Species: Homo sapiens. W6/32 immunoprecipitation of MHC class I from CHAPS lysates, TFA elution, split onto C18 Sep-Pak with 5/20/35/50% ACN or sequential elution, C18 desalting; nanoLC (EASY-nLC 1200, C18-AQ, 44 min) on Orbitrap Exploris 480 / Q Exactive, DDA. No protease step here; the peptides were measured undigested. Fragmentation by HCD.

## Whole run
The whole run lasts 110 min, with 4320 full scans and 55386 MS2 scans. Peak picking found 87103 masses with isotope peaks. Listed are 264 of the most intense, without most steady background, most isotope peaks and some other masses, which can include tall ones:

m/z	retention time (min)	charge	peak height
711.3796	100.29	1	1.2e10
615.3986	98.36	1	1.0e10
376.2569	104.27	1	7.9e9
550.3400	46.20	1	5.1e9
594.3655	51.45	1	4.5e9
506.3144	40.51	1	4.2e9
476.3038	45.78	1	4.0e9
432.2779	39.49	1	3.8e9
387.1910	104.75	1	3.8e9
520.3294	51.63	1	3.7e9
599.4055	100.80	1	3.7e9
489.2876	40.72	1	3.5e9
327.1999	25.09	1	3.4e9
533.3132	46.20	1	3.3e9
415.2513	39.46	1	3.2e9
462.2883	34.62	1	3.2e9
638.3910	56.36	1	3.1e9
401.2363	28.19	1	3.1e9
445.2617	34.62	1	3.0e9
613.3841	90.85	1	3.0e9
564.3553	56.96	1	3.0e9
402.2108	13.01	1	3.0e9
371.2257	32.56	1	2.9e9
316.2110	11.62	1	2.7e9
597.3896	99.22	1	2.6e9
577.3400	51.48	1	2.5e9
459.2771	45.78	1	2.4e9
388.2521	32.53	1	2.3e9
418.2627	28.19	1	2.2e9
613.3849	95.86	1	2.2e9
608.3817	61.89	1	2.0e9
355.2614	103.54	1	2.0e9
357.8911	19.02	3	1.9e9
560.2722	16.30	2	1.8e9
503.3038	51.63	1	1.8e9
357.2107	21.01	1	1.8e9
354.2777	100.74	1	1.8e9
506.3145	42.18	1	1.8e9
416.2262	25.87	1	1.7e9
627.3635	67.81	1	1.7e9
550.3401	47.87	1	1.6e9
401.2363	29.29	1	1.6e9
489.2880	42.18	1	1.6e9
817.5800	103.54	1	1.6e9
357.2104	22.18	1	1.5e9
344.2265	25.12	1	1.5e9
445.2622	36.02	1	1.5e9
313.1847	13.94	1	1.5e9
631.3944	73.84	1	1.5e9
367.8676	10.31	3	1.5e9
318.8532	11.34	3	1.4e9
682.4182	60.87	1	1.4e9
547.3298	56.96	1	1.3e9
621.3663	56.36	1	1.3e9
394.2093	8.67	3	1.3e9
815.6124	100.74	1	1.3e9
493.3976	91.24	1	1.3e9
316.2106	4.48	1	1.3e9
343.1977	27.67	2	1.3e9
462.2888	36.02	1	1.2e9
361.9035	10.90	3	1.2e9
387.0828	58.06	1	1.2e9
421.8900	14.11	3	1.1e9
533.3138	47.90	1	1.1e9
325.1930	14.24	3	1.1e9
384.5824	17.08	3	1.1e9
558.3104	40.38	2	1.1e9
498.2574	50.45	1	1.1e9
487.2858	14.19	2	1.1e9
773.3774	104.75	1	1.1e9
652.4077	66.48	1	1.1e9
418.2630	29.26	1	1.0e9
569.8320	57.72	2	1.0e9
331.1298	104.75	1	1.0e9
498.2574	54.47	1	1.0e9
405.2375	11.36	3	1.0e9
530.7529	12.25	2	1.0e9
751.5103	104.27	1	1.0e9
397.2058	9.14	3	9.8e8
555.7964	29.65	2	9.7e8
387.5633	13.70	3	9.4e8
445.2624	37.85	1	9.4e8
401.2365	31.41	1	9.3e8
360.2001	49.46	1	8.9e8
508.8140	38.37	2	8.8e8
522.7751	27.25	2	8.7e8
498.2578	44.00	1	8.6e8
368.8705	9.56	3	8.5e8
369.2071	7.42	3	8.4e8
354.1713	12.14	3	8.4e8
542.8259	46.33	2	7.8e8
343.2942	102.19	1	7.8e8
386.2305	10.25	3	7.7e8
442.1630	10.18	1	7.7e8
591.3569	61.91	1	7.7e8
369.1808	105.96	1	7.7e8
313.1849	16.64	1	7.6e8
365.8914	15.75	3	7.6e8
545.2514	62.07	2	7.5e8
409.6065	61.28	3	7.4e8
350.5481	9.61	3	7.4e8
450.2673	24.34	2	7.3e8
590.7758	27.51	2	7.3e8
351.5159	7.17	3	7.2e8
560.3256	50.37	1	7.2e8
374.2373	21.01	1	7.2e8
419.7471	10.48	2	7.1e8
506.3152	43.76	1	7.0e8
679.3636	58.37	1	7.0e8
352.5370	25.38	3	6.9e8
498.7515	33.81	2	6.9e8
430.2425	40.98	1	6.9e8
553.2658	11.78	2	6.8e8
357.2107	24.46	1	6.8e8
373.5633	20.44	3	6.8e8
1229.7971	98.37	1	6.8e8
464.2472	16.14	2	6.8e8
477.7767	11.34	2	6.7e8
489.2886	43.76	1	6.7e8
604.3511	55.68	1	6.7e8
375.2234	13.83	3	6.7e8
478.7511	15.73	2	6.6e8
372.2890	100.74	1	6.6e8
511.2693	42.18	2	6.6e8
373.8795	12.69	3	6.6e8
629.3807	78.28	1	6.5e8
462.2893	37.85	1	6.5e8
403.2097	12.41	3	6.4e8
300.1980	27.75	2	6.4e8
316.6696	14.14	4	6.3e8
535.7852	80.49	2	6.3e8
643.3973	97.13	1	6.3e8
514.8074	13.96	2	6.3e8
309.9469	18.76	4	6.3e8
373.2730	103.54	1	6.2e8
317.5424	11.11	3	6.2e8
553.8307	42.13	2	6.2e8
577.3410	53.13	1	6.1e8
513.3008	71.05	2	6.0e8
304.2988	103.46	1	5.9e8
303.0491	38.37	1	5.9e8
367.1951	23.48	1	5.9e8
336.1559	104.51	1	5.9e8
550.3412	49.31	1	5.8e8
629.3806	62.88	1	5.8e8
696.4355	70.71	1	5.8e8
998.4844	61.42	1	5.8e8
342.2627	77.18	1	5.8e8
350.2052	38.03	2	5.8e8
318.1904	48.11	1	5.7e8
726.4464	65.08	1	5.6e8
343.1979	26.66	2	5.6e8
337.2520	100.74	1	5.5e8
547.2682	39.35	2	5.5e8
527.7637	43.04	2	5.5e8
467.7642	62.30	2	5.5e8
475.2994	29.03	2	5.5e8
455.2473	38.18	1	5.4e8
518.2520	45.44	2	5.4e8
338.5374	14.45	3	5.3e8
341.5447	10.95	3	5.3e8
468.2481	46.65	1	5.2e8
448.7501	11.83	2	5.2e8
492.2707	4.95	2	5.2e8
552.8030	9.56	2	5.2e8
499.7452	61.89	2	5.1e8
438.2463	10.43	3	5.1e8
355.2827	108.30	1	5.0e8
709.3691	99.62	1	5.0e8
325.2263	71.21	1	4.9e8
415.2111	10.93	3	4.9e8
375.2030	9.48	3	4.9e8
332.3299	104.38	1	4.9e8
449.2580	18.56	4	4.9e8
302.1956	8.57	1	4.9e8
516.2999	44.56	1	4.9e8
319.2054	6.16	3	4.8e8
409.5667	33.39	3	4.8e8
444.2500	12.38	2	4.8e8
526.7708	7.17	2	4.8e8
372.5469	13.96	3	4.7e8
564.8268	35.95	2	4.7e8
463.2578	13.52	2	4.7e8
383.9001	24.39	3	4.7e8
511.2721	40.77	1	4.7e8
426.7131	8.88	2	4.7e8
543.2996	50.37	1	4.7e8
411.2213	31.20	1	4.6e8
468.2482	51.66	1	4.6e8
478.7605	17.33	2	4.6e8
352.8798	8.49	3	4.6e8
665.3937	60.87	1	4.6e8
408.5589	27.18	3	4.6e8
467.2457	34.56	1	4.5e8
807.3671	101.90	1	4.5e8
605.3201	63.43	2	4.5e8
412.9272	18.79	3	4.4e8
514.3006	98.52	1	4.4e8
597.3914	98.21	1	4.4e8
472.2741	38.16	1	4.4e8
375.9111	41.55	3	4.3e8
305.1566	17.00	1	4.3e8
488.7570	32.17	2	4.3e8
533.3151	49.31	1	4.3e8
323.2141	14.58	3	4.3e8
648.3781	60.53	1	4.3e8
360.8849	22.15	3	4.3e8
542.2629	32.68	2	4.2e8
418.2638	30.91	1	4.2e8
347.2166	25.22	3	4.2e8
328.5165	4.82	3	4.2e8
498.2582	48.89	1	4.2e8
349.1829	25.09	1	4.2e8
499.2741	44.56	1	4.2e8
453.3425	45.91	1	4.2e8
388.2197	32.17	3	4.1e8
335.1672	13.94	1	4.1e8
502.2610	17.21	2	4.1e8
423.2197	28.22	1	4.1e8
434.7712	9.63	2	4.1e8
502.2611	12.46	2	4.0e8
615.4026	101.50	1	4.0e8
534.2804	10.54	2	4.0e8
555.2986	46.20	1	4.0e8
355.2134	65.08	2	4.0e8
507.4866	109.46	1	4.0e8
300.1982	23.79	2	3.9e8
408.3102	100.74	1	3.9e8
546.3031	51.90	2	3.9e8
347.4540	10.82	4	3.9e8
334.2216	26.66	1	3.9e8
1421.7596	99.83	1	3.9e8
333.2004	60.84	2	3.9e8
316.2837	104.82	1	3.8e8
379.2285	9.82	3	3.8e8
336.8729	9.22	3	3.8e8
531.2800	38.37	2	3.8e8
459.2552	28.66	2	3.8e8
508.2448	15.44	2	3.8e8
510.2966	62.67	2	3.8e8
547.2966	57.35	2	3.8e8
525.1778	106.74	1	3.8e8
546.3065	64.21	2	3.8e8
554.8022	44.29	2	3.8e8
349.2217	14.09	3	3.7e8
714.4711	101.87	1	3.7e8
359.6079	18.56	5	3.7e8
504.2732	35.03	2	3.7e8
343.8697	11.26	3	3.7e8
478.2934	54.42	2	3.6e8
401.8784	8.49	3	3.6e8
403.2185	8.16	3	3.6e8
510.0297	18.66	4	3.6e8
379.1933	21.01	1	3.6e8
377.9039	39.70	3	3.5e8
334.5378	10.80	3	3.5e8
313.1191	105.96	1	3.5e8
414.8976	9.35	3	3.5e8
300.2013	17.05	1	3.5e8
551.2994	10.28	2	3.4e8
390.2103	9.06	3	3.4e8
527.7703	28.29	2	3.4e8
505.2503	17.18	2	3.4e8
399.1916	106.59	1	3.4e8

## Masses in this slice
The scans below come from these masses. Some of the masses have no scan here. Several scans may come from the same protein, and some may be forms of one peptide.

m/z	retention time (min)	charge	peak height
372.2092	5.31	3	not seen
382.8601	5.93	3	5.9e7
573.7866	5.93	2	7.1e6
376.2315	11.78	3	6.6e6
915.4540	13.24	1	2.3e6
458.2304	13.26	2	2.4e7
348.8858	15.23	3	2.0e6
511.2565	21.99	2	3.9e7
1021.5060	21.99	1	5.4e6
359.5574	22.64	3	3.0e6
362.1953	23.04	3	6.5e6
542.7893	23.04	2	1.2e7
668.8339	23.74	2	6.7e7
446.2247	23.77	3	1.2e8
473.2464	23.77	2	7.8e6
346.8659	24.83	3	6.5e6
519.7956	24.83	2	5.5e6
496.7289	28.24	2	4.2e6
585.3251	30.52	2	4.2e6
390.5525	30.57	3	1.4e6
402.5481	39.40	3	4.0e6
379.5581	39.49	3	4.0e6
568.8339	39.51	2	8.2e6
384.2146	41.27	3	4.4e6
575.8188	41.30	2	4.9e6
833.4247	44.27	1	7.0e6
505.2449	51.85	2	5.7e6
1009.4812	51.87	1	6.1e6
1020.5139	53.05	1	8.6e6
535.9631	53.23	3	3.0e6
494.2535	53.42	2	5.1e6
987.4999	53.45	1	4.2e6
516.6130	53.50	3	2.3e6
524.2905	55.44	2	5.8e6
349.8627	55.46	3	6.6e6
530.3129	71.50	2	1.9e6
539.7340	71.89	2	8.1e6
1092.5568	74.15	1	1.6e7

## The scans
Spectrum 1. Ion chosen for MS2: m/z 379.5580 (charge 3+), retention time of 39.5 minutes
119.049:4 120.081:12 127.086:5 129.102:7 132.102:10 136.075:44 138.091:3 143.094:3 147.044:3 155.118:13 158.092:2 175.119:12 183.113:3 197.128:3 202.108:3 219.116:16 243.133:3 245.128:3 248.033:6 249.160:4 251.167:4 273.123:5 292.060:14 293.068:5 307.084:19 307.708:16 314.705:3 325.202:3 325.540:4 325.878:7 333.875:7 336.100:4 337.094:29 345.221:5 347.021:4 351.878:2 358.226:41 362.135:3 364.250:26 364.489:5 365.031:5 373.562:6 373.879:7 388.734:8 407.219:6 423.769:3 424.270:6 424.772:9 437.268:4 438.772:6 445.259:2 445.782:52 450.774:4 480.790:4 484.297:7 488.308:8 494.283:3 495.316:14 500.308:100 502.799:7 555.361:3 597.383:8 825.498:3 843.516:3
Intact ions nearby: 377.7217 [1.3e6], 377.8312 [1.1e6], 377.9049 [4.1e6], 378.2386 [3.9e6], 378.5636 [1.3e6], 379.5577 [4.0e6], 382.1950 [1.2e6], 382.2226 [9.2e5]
Peptide candidates:
#1 M[+15.9949]VYLIRVAR: 0.99
Source protein: Kunitz-type protease inhibitor 2 (SPINT2, O43291)
Assignments: 175.119: y1, 345.221: y3, 251.167: y4^2, 307.708: y5^2, 364.250: y6^2, 445.782: y7^2, 495.316: y8^2, 158.092: y1-17, 484.297: y4-17, 597.383: y5-17, 437.268: y7-17^2, 183.113: b2-64, 219.116: a2, 358.226: precursor-64^3, 373.879: precursor-17^3, 136.075: imm Y

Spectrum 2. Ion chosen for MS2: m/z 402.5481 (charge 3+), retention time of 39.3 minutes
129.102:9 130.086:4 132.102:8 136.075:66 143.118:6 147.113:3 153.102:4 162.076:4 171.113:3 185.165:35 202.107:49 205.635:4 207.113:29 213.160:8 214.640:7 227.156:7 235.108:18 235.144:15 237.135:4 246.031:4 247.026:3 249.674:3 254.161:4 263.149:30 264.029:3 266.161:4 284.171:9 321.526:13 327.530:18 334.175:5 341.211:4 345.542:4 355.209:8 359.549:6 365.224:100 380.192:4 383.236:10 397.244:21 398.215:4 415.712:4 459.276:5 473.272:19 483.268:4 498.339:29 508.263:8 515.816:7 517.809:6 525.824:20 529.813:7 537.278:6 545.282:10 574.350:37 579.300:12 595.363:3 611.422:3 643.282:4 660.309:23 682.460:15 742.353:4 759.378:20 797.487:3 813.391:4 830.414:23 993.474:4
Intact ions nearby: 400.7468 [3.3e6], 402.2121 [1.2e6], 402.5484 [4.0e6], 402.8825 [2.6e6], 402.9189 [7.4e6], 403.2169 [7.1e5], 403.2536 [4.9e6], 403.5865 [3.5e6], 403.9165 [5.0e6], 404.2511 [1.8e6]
Peptide candidates:
#1 IVYAVDFNHK: 0.99
Source protein: Cleavage and polyadenylation specificity factor subunit 2 (CPSF2, Q9P2I0)
Assignments: 147.113: y1, 284.171: y2, 398.215: y3, 545.282: y4, 660.309: y5, 759.378: y6, 380.192: y6^2, 830.414: y7, 415.712: y7^2, 993.474: y8, 213.160: b2, 129.102: y1-18, 130.086: y1-17, 266.161: y2-18, 643.282: y5-17, 742.353: y6-17, 813.391: y7-17, 185.165: a2, 334.175: internal VYA, 136.075: imm Y
Likely interfering peptide: RPRDALPRLL [z=3] - 132.102: y1, 254.161: b2, 498.339: y4, 611.422: y5, 682.460: y6, 797.487: y7

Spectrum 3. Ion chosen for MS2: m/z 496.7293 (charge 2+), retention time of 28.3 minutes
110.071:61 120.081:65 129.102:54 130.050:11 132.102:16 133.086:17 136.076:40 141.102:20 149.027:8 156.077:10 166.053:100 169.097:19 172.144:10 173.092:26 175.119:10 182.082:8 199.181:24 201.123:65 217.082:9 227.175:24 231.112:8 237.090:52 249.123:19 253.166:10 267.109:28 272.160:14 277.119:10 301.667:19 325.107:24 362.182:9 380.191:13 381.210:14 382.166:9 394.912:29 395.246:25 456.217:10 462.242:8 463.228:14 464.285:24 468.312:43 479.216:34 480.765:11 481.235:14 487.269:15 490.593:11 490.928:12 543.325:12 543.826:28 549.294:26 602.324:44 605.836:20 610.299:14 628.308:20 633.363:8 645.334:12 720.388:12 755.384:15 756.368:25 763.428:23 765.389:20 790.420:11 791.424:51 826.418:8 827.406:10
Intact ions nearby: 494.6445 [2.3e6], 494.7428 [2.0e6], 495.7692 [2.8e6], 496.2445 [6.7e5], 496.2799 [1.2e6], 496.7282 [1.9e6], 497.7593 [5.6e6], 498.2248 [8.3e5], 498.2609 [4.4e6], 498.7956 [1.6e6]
Peptide candidates:
#1 HELTFQAM[+15.9949]: 0.99
Source protein: Syntaxin-binding protein 3 (STXBP3, O00186) (or a close relative)
Assignments: 166.053: y1, 237.090: y2, 267.109: b2, 380.191: b3, 481.235: b4, 628.308: b5, 756.368: b6, 827.406: b7, 173.092: y2-64, 362.182: b3-18, 463.228: b4-18, 610.299: b5-18, 110.071: imm H, 120.081: imm F

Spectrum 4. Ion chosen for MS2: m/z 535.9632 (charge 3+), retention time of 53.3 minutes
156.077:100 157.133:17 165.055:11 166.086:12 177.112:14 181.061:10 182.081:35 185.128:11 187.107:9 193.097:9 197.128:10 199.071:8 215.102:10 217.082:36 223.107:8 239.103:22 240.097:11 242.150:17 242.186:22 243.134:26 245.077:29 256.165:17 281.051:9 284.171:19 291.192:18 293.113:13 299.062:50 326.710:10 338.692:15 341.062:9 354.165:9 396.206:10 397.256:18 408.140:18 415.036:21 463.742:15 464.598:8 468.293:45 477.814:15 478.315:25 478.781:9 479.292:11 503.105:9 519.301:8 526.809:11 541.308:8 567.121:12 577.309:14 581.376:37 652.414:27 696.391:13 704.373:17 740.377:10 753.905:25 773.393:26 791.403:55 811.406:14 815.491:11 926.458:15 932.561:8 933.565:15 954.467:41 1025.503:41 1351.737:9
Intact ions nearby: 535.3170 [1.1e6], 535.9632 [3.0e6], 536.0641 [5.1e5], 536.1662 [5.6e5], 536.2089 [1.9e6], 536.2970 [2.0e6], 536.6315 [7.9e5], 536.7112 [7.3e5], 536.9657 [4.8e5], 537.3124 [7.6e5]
Peptide candidates:
#1 VDARVYSYALALKH: 0.99
Source protein: ADP-sugar pyrophosphatase (NUDT5, Q9UKK9)
Assignments: 156.077: y1, 284.171: y2, 397.256: y3, 468.293: y4, 581.376: y5, 291.192: y5^2, 652.414: y6, 326.710: y6^2, 696.391: y12^2, 464.598: y12^3, 753.905: y13^2, 215.102: b2, 541.308: b5, 704.373: b6, 791.403: b7, 396.206: b7^2, 954.467: b8, 1025.503: b9, 773.393: b7-18, 187.107: a2, 157.133: internal AL-28, 185.128: internal AL, 242.186: internal LK, 256.165: internal ALA

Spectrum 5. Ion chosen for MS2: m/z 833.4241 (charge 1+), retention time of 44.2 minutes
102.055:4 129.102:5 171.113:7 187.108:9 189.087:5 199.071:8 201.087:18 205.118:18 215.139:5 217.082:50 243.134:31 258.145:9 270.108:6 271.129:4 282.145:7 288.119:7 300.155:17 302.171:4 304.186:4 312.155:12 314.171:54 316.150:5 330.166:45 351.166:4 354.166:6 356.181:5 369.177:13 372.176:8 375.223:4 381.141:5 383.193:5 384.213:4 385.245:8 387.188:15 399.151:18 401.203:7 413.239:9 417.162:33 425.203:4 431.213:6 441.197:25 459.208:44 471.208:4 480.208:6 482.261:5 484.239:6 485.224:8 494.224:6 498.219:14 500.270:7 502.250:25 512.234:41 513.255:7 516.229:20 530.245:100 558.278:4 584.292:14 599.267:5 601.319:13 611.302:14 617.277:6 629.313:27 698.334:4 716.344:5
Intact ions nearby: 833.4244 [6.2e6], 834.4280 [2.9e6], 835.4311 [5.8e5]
Peptide candidates:
#1 SEIEAVSV: 0.99
Source protein: DNA excision repair protein ERCC-5 (ERCC5, P28715)
Assignments: 205.118: y2, 304.186: y3, 375.223: y4, 217.082: b2, 330.166: b3, 459.208: b4, 530.245: b5, 629.313: b6, 716.344: b7, 187.108: y2-18, 441.197: b4-18, 512.234: b5-18, 611.302: b6-18, 698.334: b7-18, 189.087: a2, 302.171: a3, 431.213: a4, 502.250: a5, 601.319: a6, 171.113: internal AV, 201.087: internal EA, 215.139: internal EI-28, 243.134: internal EI, 258.145: internal AVS, 282.145: internal EAV-18, 300.155: internal EAV, 314.171: internal IEA, 354.166: internal EIE-18, 372.176: internal EIE, 387.188: internal EAVS, 413.239: internal IEAV, 102.055: imm E

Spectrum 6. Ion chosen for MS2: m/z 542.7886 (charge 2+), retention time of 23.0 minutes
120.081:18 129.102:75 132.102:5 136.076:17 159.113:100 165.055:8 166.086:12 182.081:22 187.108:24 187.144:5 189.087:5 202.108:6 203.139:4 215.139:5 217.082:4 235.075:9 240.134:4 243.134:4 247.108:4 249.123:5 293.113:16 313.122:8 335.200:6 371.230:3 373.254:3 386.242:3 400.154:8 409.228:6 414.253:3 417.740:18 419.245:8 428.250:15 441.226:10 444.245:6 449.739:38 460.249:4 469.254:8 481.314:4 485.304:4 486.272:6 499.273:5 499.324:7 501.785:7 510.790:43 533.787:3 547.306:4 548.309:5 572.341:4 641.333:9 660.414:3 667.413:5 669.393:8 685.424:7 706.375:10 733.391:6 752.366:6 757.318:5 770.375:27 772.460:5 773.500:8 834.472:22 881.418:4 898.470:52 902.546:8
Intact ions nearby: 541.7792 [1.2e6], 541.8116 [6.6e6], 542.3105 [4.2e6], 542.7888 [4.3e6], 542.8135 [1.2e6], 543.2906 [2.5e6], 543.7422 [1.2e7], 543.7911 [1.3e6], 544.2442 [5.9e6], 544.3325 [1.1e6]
Peptide candidates:
#1 SVKEKISM[+15.9949]F: 0.99
Source protein: CTP synthase 1 (CTPS1, P17812)
Assignments: 166.086: y1, 313.122: y2, 400.154: y3, 641.333: y5, 770.375: y6, 898.470: y7, 449.739: y7^2, 499.273: y8^2, 187.108: b2, 444.245: b4, 572.341: b5, 685.424: b6, 772.460: b7, 460.249: b8^2, 249.123: y2-64, 706.375: y6-64, 752.366: y6-18, 834.472: y7-64, 417.740: y7-64^2, 441.226: y7-17^2, 667.413: b6-18, 159.113: a2, 510.790: precursor-64^2, 533.787: precursor-18^2, 235.075: internal SM[+15.9949], 371.230: internal EKI, 386.242: internal KEK, 499.324: internal KEKI, 120.081: imm F

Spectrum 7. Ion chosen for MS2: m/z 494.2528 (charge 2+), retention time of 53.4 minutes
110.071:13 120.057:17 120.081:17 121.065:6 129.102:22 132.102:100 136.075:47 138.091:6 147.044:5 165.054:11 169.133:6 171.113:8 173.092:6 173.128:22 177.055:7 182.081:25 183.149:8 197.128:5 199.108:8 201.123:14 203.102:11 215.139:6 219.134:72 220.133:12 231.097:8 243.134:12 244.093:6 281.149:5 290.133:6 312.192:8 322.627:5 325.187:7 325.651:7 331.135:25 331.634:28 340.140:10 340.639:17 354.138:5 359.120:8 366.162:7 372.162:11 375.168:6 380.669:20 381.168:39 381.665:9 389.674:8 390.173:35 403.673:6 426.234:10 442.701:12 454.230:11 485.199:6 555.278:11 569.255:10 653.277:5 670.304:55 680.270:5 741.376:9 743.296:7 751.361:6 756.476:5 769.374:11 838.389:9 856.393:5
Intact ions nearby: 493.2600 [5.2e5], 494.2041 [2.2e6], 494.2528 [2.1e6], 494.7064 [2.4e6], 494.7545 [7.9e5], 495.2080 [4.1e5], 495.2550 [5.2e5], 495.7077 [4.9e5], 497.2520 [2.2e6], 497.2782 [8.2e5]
Peptide candidates:
#1 INPETDVSL: 0.99
Source protein: Testis-expressed protein 15 (TEX15, Q9BXT5)
Assignments: 132.102: y1, 219.134: y2, 325.187: b3, 454.230: b4, 555.278: b5, 670.304: b6, 769.374: b7, 201.123: y2-18, 653.277: b6-17, 751.361: b7-18, 838.389: b8-18, 426.234: a4, 741.376: a7

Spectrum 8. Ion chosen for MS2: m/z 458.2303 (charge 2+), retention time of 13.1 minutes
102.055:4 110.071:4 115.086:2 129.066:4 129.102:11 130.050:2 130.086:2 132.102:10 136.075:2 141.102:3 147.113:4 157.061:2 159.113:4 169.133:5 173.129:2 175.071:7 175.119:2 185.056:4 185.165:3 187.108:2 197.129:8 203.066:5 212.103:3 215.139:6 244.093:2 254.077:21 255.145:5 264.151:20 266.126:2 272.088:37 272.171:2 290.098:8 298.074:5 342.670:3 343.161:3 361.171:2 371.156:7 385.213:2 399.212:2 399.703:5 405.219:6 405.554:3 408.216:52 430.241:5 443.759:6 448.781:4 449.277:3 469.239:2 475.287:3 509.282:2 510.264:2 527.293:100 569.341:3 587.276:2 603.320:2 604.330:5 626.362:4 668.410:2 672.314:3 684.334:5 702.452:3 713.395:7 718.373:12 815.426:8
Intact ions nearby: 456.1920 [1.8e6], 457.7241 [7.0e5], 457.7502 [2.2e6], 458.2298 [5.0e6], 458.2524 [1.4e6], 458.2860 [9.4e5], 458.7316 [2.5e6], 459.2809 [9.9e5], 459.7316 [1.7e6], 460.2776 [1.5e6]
Peptide candidates:
#1 DSSVPSAPR: 0.99
Source protein: Kunitz-type protease inhibitor 2 (SPINT2, O43291)
Assignments: 175.119: y1, 272.171: y2, 430.241: y4, 527.293: y5, 264.151: y5^2, 626.362: y6, 713.395: y7, 203.066: b2, 290.098: b3, 255.145: y2-17, 509.282: y5-18, 510.264: y5-17, 185.056: b2-18, 272.088: b3-18, 371.156: b4-18, 175.071: a2, 159.113: internal SV-28, 169.133: internal VP-28, 187.108: internal SV, 197.129: internal VP

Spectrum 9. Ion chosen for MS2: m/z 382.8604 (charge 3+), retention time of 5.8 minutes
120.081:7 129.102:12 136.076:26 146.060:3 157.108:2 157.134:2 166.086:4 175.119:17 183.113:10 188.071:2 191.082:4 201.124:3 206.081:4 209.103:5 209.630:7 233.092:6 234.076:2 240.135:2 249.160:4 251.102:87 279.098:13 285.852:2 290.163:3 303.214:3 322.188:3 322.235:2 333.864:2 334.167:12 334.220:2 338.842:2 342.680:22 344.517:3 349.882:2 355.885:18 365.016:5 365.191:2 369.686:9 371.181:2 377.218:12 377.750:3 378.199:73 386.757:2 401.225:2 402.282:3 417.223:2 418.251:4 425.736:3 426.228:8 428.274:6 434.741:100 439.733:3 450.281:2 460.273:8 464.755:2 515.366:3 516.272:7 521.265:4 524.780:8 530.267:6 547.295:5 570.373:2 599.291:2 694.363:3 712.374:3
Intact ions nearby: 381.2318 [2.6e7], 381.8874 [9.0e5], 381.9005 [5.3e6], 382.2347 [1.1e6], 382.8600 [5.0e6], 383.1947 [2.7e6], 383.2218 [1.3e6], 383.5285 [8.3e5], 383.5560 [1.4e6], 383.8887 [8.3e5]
Peptide candidates:
#1 DYLAHESRR: 0.99
Source protein: Coatomer subunit epsilon (COPE, O14579)
Assignments: 175.119: y1, 418.251: y3, 209.630: y3^2, 547.295: y4, 342.680: y5^2, 378.199: y6^2, 434.741: y7^2, 290.163: y7^3, 516.272: y8^2, 344.517: y8^3, 279.098: b2, 157.108: y1-18, 401.225: y3-17, 530.267: y4-17, 334.167: y5-17^2, 369.686: y6-17^2, 425.736: y7-18^2, 426.228: y7-17^2, 251.102: a2, 209.103: internal AH, 322.188: internal LAH, 136.076: imm Y

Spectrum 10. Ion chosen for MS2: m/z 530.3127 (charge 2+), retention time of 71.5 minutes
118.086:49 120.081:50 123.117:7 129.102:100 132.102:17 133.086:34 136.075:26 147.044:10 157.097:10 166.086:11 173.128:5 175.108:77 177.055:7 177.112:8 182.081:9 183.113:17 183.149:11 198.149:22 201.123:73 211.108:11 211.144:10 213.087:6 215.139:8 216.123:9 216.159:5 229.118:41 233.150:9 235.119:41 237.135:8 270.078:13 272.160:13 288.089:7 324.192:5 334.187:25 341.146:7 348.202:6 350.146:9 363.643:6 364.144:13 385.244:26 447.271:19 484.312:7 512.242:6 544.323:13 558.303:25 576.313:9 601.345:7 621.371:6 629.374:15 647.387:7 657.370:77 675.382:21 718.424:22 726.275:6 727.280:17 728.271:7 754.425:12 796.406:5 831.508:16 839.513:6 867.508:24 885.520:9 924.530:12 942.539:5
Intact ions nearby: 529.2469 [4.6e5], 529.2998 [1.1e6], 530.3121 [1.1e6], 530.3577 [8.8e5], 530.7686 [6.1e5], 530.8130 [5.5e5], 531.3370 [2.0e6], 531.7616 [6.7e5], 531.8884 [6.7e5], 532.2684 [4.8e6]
Peptide candidates:
#1 EVLPHVPLGV: 0.99
Source protein: Lipid droplet-regulating VLDL assembly factor AUP1 (AUP1, Q9Y679)
Assignments: 118.086: y1, 175.108: y2, 385.244: y4, 484.312: y5, 621.371: y6, 718.424: y7, 831.508: y8, 229.118: b2, 576.313: b5, 675.382: b6, 885.520: b8, 942.539: b9, 157.097: y2-18, 211.108: b2-18, 324.192: b3-18, 558.303: b5-18, 657.370: b6-18, 754.425: b7-18, 867.508: b8-18, 924.530: b9-18, 201.123: a2, 647.387: a6, 183.149: internal LP-28, 211.144: internal LP, 235.119: internal PH, 237.135: internal HV, 334.187: internal PHV, 348.202: internal LPH, 447.271: internal VLPH, 544.323: internal PHVPL, 601.345: internal PHVPLG

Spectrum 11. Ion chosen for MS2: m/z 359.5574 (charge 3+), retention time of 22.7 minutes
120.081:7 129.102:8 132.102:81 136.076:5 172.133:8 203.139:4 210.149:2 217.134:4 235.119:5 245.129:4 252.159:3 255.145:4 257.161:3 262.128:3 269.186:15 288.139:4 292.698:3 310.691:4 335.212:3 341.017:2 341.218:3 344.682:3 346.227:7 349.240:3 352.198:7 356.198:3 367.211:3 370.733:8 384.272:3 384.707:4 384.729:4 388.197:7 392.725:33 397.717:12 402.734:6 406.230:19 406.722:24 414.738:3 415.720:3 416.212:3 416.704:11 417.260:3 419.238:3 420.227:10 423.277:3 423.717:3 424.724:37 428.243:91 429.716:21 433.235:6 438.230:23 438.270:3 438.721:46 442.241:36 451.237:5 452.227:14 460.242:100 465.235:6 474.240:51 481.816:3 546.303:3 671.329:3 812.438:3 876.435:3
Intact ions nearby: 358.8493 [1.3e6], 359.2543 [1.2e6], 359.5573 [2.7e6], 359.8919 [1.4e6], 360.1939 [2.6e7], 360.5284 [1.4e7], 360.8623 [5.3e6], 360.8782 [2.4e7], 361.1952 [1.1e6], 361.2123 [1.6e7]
Peptide candidates:
#1 RVKEVLPHV: 0.90
Source protein: Lipid droplet-regulating VLDL assembly factor AUP1 (AUP1, Q9Y679)
Assignments: 255.145: y2, 352.198: y3, 384.272: b3, 257.161: b4^2, 402.734: y7-17^2, 120.081: b2-17^2

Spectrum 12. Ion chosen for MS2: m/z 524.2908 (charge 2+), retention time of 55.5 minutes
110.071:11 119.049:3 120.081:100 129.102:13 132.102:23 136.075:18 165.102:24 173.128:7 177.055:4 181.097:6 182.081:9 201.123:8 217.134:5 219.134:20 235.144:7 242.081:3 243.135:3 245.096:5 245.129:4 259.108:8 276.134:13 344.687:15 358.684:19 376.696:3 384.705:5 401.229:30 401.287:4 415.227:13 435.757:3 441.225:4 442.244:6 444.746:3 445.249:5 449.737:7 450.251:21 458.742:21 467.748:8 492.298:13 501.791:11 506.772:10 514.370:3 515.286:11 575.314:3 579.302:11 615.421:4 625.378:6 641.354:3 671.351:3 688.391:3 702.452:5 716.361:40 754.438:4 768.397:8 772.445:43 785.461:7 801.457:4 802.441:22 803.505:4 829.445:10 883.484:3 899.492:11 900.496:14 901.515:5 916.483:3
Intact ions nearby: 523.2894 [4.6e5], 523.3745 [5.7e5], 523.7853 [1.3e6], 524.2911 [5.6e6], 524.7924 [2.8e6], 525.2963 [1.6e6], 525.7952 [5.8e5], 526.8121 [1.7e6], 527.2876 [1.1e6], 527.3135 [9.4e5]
Peptide candidates:
#1 FQFRHLSL: 0.99
Source protein: Cleavage and polyadenylation specificity factor subunit 2 (CPSF2, Q9P2I0)
Assignments: 132.102: y1, 219.134: y2, 235.144: y4^2, 625.378: y5, 772.445: y6, 900.496: y7, 276.134: b2, 579.302: b4, 716.361: b5, 358.684: b5^2, 829.445: b6, 415.227: b6^2, 916.483: b7, 458.742: b7^2, 201.123: y2-18, 754.438: y6-18, 883.484: y7-17, 442.244: y7-17^2, 259.108: b2-17, 449.737: b7-18^2, 515.286: precursor-18^2, 110.071: imm H, 120.081: imm F

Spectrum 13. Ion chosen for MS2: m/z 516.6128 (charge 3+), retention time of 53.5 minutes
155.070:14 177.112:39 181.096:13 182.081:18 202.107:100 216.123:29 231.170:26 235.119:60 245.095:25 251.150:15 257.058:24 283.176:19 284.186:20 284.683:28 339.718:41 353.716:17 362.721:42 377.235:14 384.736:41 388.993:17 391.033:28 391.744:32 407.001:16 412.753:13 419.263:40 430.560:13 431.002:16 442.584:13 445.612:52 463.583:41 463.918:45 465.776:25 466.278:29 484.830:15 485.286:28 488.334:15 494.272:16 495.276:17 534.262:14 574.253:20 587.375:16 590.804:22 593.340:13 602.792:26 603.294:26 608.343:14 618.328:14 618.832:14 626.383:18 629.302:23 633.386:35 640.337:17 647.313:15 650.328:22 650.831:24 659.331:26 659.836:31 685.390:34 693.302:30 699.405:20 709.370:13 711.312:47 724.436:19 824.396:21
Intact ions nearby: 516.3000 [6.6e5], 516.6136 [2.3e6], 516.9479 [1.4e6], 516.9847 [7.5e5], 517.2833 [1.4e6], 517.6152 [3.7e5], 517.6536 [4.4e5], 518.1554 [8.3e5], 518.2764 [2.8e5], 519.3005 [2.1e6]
Peptide candidates:
#1 HPM[+15.9949]LTDIHDKLVL: 0.99
Source protein: Muskelin (MKLN1, Q9UL63)
Assignments: 231.170: y2, 587.375: y5, 724.436: y6, 362.721: y6^2, 419.263: y7^2, 235.119: b2, 711.312: b6, 824.396: b7, 602.792: b10^2, 659.331: b11^2, 353.716: y6-18^2, 647.313: b6-64, 693.302: b6-18, 650.328: b11-18^2, 494.272: internal IHDK, 574.253: internal PM[+15.9949]LTD, 603.294: b10^2+i, 650.831: b11-18^2+i, 659.836: b11^2+i

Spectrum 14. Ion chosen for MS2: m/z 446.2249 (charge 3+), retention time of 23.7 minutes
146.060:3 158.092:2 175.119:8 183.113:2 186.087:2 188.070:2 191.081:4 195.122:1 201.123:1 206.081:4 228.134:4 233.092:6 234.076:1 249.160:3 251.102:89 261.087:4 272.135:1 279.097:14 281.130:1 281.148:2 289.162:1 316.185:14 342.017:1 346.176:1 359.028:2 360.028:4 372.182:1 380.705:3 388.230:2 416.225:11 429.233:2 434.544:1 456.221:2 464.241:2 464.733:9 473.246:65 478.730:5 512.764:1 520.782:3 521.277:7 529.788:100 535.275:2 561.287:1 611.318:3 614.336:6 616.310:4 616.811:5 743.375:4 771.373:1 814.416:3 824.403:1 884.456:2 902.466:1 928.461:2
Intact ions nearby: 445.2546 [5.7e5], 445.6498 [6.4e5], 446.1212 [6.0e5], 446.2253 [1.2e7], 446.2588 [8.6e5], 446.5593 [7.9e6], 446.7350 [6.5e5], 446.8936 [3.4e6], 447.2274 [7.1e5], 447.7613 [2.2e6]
Peptide candidates:
#1 DYLNAESRVNR: 0.99
Source protein: Septin-7 (SEPTIN7, Q16181)
Assignments: 175.119: y1, 289.162: y2, 388.230: y3, 316.185: y5^2, 380.705: y6^2, 416.225: y7^2, 473.246: y8^2, 529.788: y9^2, 611.318: y10^2, 279.097: b2, 158.092: y1-17, 272.135: y2-17, 614.336: y5-17, 743.375: y6-17, 814.416: y7-17, 928.461: y8-17, 464.241: y8-18^2, 464.733: y8-17^2, 520.782: y9-18^2, 521.277: y9-17^2, 261.087: b2-18, 251.102: a2, 186.087: internal NA, 228.134: internal LN

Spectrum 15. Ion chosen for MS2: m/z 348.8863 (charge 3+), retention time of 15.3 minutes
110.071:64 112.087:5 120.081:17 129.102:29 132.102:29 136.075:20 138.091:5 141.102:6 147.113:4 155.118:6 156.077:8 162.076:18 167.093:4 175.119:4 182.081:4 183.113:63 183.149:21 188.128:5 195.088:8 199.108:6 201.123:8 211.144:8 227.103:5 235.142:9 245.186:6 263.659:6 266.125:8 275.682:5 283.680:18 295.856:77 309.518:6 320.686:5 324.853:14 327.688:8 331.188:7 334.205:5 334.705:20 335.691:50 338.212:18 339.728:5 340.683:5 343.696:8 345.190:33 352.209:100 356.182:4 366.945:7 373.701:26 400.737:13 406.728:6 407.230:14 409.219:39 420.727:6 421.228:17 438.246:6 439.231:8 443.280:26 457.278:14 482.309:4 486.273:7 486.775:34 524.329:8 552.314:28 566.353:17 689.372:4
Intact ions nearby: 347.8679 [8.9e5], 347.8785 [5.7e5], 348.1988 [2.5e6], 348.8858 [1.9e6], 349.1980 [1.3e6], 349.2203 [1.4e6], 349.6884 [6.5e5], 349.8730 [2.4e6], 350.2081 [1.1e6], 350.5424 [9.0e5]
Peptide candidates:
#1 RPGVRHPLL: 0.95
Source protein: Melanoma-associated antigen D1 (MAGED1, Q9Y5V3)
Assignments: 132.102: y1, 245.186: y2, 566.353: b5, 283.680: b5^2, 352.209: b6^2, 400.737: b7^2, 457.278: b8^2, 343.696: b6-17^2, 110.071: imm H, 112.087: imm R-17

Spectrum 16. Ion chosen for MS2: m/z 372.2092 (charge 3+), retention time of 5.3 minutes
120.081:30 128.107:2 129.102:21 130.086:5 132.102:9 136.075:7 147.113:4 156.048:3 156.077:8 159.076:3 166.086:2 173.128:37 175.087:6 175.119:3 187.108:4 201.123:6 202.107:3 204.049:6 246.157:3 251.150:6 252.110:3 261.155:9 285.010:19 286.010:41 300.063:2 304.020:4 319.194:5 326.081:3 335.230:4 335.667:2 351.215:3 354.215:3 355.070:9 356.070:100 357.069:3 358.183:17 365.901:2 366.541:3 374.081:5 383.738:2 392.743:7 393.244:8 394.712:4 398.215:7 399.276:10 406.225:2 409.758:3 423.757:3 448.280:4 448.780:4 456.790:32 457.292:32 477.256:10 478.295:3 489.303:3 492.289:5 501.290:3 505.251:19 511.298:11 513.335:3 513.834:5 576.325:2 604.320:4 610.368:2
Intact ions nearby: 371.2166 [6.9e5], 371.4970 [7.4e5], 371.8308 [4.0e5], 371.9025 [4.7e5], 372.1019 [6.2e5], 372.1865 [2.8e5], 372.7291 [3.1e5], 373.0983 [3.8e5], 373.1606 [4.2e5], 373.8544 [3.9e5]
Peptide candidates:
#1 RSNFVLHNK: 0.99
Source protein: Zinc finger protein 460 (ZNF460, Q14592)
Assignments: 147.113: y1, 261.155: y2, 398.215: y3, 511.298: y4, 610.368: y5, 358.183: b3, 505.251: b4, 604.320: b5, 129.102: y1-18, 130.086: y1-17, 477.256: a4, 576.325: a5, 120.081: imm F

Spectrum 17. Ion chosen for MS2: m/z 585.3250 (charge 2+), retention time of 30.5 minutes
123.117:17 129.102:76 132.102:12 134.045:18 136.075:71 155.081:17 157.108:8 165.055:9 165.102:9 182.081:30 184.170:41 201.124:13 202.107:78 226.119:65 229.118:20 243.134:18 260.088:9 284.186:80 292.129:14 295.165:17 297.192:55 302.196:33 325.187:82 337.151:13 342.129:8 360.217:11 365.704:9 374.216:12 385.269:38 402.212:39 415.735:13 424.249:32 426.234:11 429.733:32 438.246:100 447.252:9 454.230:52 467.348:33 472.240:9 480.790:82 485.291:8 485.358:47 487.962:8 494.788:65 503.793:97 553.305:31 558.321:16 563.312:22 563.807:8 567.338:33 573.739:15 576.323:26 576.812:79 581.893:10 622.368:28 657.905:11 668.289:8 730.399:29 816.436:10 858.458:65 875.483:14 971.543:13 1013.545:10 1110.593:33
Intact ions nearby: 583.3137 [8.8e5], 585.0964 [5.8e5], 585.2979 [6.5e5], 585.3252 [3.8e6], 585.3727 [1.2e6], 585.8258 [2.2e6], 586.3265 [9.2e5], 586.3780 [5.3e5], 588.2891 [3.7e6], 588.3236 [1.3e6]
Peptide candidates:
#1 RTRAVYQIY: 0.99
Source protein: Protein C-mannosyl-transferase DPY19L3 (DPY19L3, Q6ZPD9)
Assignments: 182.081: y1, 295.165: y2, 1013.545: y8, 485.291: b4, 374.216: b6^2, 875.483: b7, 438.246: b7^2, 494.788: b8^2, 567.338: b5-17, 730.399: b6-17, 365.704: b6-17^2, 858.458: b7-17, 429.733: b7-17^2, 971.543: b8-17, 576.323: precursor-18^2, 576.812: precursor-17^2, 136.075: imm Y

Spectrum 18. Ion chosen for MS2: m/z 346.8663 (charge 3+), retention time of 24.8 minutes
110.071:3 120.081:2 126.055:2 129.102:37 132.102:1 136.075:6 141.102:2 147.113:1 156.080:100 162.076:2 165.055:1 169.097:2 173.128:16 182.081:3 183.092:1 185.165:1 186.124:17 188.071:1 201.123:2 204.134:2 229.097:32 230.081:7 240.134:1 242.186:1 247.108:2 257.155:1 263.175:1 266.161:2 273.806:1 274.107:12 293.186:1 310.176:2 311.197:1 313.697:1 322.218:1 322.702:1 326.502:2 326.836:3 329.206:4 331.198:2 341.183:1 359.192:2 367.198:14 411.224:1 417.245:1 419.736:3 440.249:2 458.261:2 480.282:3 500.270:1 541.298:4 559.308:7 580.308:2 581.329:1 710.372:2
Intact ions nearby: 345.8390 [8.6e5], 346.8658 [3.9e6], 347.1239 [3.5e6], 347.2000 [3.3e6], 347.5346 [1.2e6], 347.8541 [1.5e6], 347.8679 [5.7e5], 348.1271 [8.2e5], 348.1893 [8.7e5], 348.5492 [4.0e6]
Peptide candidates:
#1 SLKETIGKY: 0.99
Source protein: Cysteine protease ATG4C (ATG4C, Q96DT6)
Assignments: 182.081: y1, 310.176: y2, 367.198: y3, 480.282: y4, 581.329: y5, 710.372: y6, 419.736: y7^2, 201.123: b2, 458.261: b4, 559.308: b5, 411.224: y7-17^2, 440.249: b4-18, 541.298: b5-18, 173.128: a2, 341.183: internal KET-18, 359.192: internal KET, 136.075: imm Y

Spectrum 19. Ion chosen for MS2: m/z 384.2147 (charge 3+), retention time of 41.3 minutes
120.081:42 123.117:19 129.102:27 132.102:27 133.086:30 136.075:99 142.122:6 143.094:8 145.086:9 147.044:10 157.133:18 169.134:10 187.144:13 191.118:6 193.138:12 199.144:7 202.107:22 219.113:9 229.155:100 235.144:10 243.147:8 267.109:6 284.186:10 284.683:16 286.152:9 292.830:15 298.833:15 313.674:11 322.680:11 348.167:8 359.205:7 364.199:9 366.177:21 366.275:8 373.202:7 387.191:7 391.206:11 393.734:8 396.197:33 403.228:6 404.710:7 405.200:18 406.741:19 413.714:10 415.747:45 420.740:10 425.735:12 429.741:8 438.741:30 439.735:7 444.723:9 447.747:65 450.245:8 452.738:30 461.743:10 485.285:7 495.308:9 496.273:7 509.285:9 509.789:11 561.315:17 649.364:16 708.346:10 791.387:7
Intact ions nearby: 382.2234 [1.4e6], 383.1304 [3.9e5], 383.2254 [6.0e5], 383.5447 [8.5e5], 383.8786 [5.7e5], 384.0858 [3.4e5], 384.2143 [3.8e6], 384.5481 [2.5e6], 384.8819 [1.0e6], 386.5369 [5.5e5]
Peptide candidates:
#1 ERFKM[+15.9949]TIPL: 0.99
Source protein: Lon protease homolog 2, peroxisomal (LONP2, Q86WA8)
Assignments: 132.102: y1, 229.155: y2, 286.152: b2, 561.315: b4, 708.346: b5, 405.200: b6^2, 461.743: b7^2, 791.387: b6-18, 396.197: b6-18^2, 452.738: b7-18^2, 120.081: imm F

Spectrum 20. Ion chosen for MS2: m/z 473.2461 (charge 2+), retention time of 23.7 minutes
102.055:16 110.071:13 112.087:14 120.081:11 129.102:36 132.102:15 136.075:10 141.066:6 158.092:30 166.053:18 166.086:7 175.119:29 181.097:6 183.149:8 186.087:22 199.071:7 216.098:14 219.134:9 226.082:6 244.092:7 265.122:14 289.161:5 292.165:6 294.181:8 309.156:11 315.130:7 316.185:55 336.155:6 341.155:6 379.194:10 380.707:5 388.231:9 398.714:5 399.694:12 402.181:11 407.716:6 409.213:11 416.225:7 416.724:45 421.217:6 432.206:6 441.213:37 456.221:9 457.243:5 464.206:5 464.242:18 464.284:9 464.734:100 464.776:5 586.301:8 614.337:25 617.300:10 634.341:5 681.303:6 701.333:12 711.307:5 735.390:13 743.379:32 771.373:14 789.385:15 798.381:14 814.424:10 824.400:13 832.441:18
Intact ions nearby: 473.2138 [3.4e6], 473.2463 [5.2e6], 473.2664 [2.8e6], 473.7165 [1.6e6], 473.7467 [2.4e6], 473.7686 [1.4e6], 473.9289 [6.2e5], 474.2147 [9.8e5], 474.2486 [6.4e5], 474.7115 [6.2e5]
Relative to scan 14, the neutral mass is about 391.18 Da lighter. The peaks in common include that scan's y1, y2, y3, y5^2, y6^2 and y7^2.
Peptide candidates:
#1 NAESRVNR: 0.99
Source protein: Septin-7 (SEPTIN7, Q16181)
Assignments: 175.119: y1, 289.161: y2, 388.231: y3, 316.185: y5^2, 380.707: y6^2, 416.225: y7^2, 186.087: b2, 315.130: b3, 771.373: b7, 614.337: y5-17, 743.379: y6-17, 814.424: y7-17, 407.716: y7-17^2, 158.092: a2, 464.242: precursor-18^2, 464.734: precursor-17^2, 102.055: imm E, 112.087: imm R-17

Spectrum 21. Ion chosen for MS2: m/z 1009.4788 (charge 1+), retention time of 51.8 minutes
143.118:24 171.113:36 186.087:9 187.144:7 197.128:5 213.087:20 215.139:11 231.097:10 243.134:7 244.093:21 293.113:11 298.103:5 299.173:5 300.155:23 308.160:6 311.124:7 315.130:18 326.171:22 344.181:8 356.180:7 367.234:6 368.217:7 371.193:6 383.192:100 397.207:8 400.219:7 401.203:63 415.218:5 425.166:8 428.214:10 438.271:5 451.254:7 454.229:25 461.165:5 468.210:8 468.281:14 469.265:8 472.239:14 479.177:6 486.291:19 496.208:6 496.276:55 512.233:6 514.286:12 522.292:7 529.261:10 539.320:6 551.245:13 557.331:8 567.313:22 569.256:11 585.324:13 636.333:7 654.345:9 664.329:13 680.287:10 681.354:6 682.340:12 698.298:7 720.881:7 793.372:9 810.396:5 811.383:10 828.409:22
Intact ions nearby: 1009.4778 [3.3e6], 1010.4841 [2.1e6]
Peptide candidates:
#1 GIETIANEY: 0.99
Source protein: Heat shock 70 kDa protein 4 (HSPA4, P34932) (or a close relative)
Assignments: 311.124: y2, 425.166: y3, 496.208: y4, 171.113: b2, 300.155: b3, 401.203: b4, 514.286: b5, 585.324: b6, 828.409: b8, 293.113: y2-18, 479.177: y4-17, 383.192: b4-18, 496.276: b5-18, 567.313: b6-18, 681.354: b7-18, 682.340: b7-17, 810.396: b8-18, 811.383: b8-17, 143.118: a2, 486.291: a5, 557.331: a6, 186.087: internal AN, 187.144: internal TI-28, 197.128: internal TI-18, 213.087: internal ET-18, 215.139: internal TI, 231.097: internal ET, 243.134: internal IE, 244.093: internal NE, 299.173: internal IAN, 315.130: internal ANE, 326.171: internal IET-18, 344.181: internal IET, 400.219: internal TIAN, 415.218: internal ETIA, 428.214: internal IANE

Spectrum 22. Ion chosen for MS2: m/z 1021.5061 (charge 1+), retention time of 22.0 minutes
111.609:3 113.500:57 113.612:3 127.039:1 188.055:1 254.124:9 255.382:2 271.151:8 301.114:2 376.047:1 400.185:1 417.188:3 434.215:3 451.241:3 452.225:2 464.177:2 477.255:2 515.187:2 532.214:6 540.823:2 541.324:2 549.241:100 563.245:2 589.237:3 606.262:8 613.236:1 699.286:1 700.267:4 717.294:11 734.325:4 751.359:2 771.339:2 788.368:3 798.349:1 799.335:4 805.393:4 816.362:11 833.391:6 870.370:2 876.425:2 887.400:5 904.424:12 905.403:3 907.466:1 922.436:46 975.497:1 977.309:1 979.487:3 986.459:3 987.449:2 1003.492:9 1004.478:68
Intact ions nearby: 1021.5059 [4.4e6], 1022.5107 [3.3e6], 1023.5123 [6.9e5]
Peptide candidates:
#1 NRYDGQVAV: 0.99
Source protein: Ubiquitin-like modifier-activating enzyme 1 (UBA1, P22314)
Assignments: 751.359: y7, 907.466: y8, 271.151: b2, 434.215: b3, 549.241: b4, 606.262: b5, 734.325: b6, 833.391: b7, 904.424: b8, 532.214: b4-17, 589.237: b5-17, 717.294: b6-17, 816.362: b7-17, 887.400: b8-17, 805.393: a7, 876.425: a8, 1003.492: precursor-18, 1004.478: precursor-17, 301.114: internal DGQ, 400.185: internal DGQV, 464.177: internal YDGQ

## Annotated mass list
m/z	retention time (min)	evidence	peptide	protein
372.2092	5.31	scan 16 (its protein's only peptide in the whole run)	RSNFVLHNK	ZNF460 (rests on one peptide)
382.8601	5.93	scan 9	DYLAHESRR	COPE
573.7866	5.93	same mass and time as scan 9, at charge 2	DYLAHESRR	COPE
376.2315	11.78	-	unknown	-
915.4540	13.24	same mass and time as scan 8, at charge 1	DSSVPSAPR	SPINT2
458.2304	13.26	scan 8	DSSVPSAPR	SPINT2
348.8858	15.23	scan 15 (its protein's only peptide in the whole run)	RPGVRHPLL	MAGED1 (rests on one peptide)
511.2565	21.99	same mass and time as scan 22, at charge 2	NRYDGQVAV	UBA1
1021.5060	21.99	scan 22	NRYDGQVAV	UBA1
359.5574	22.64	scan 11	RVKEVLPHV	AUP1
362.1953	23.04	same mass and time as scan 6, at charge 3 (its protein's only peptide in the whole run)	SVKEKISM[+15.9949]F	CTPS1 (rests on one peptide)
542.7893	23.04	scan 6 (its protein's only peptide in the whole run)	SVKEKISM[+15.9949]F	CTPS1 (rests on one peptide)
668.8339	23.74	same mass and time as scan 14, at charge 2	DYLNAESRVNR	SEPTIN7
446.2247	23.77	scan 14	DYLNAESRVNR	SEPTIN7
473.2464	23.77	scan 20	NAESRVNR	SEPTIN7
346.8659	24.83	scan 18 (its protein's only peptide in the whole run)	SLKETIGKY	ATG4C (rests on one peptide)
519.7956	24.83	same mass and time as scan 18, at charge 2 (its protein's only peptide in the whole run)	SLKETIGKY	ATG4C (rests on one peptide)
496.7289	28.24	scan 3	HELTFQAM[+15.9949]	STXBP3 (or a close relative)
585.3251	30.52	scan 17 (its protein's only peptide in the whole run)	RTRAVYQIY	DPY19L3 (rests on one peptide)
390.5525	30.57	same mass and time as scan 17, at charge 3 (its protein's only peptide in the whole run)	RTRAVYQIY	DPY19L3 (rests on one peptide)
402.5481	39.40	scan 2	IVYAVDFNHK	CPSF2
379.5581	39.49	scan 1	M[+15.9949]VYLIRVAR	SPINT2
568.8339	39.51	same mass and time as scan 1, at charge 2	M[+15.9949]VYLIRVAR	SPINT2
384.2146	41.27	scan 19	ERFKM[+15.9949]TIPL	LONP2
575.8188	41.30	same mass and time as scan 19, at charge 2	ERFKM[+15.9949]TIPL	LONP2
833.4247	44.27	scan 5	SEIEAVSV	ERCC5
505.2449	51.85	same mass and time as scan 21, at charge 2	GIETIANEY	HSPA4 (or a close relative)
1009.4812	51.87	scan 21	GIETIANEY	HSPA4 (or a close relative)
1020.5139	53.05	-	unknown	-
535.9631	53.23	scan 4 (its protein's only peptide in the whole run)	VDARVYSYALALKH	NUDT5 (rests on one peptide)
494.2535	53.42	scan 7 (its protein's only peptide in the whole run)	INPETDVSL	TEX15 (rests on one peptide)
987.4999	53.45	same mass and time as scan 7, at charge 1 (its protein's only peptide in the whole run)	INPETDVSL	TEX15 (rests on one peptide)
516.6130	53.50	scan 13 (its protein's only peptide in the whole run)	HPM[+15.9949]LTDIHDKLVL	MKLN1 (rests on one peptide)
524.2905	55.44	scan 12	FQFRHLSL	CPSF2
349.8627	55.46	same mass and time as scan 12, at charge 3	FQFRHLSL	CPSF2
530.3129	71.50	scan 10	EVLPHVPLGV	AUP1
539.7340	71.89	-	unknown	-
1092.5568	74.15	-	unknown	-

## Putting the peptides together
- Scans 1 and 8: 2 peptides of Kunitz-type protease inhibitor 2 (SPINT2, O43291). These scans cover residues 107-115 and 217-225 of its 252 residues.
- Scans 2 and 12: 2 peptides of Cleavage and polyadenylation specificity factor subunit 2 (CPSF2, Q9P2I0). These scans cover residues 170-179 and 303-310 of its 782 residues.
- Scans 10 and 11: 2 peptides of Lipid droplet-regulating VLDL assembly factor AUP1 (AUP1, Q9Y679). These scans cover residues 303-315 of its 410 residues.
- Scans 14 and 20: 2 peptides of Septin-7 (SEPTIN7, Q16181). These scans cover residues 140-150 of its 437 residues.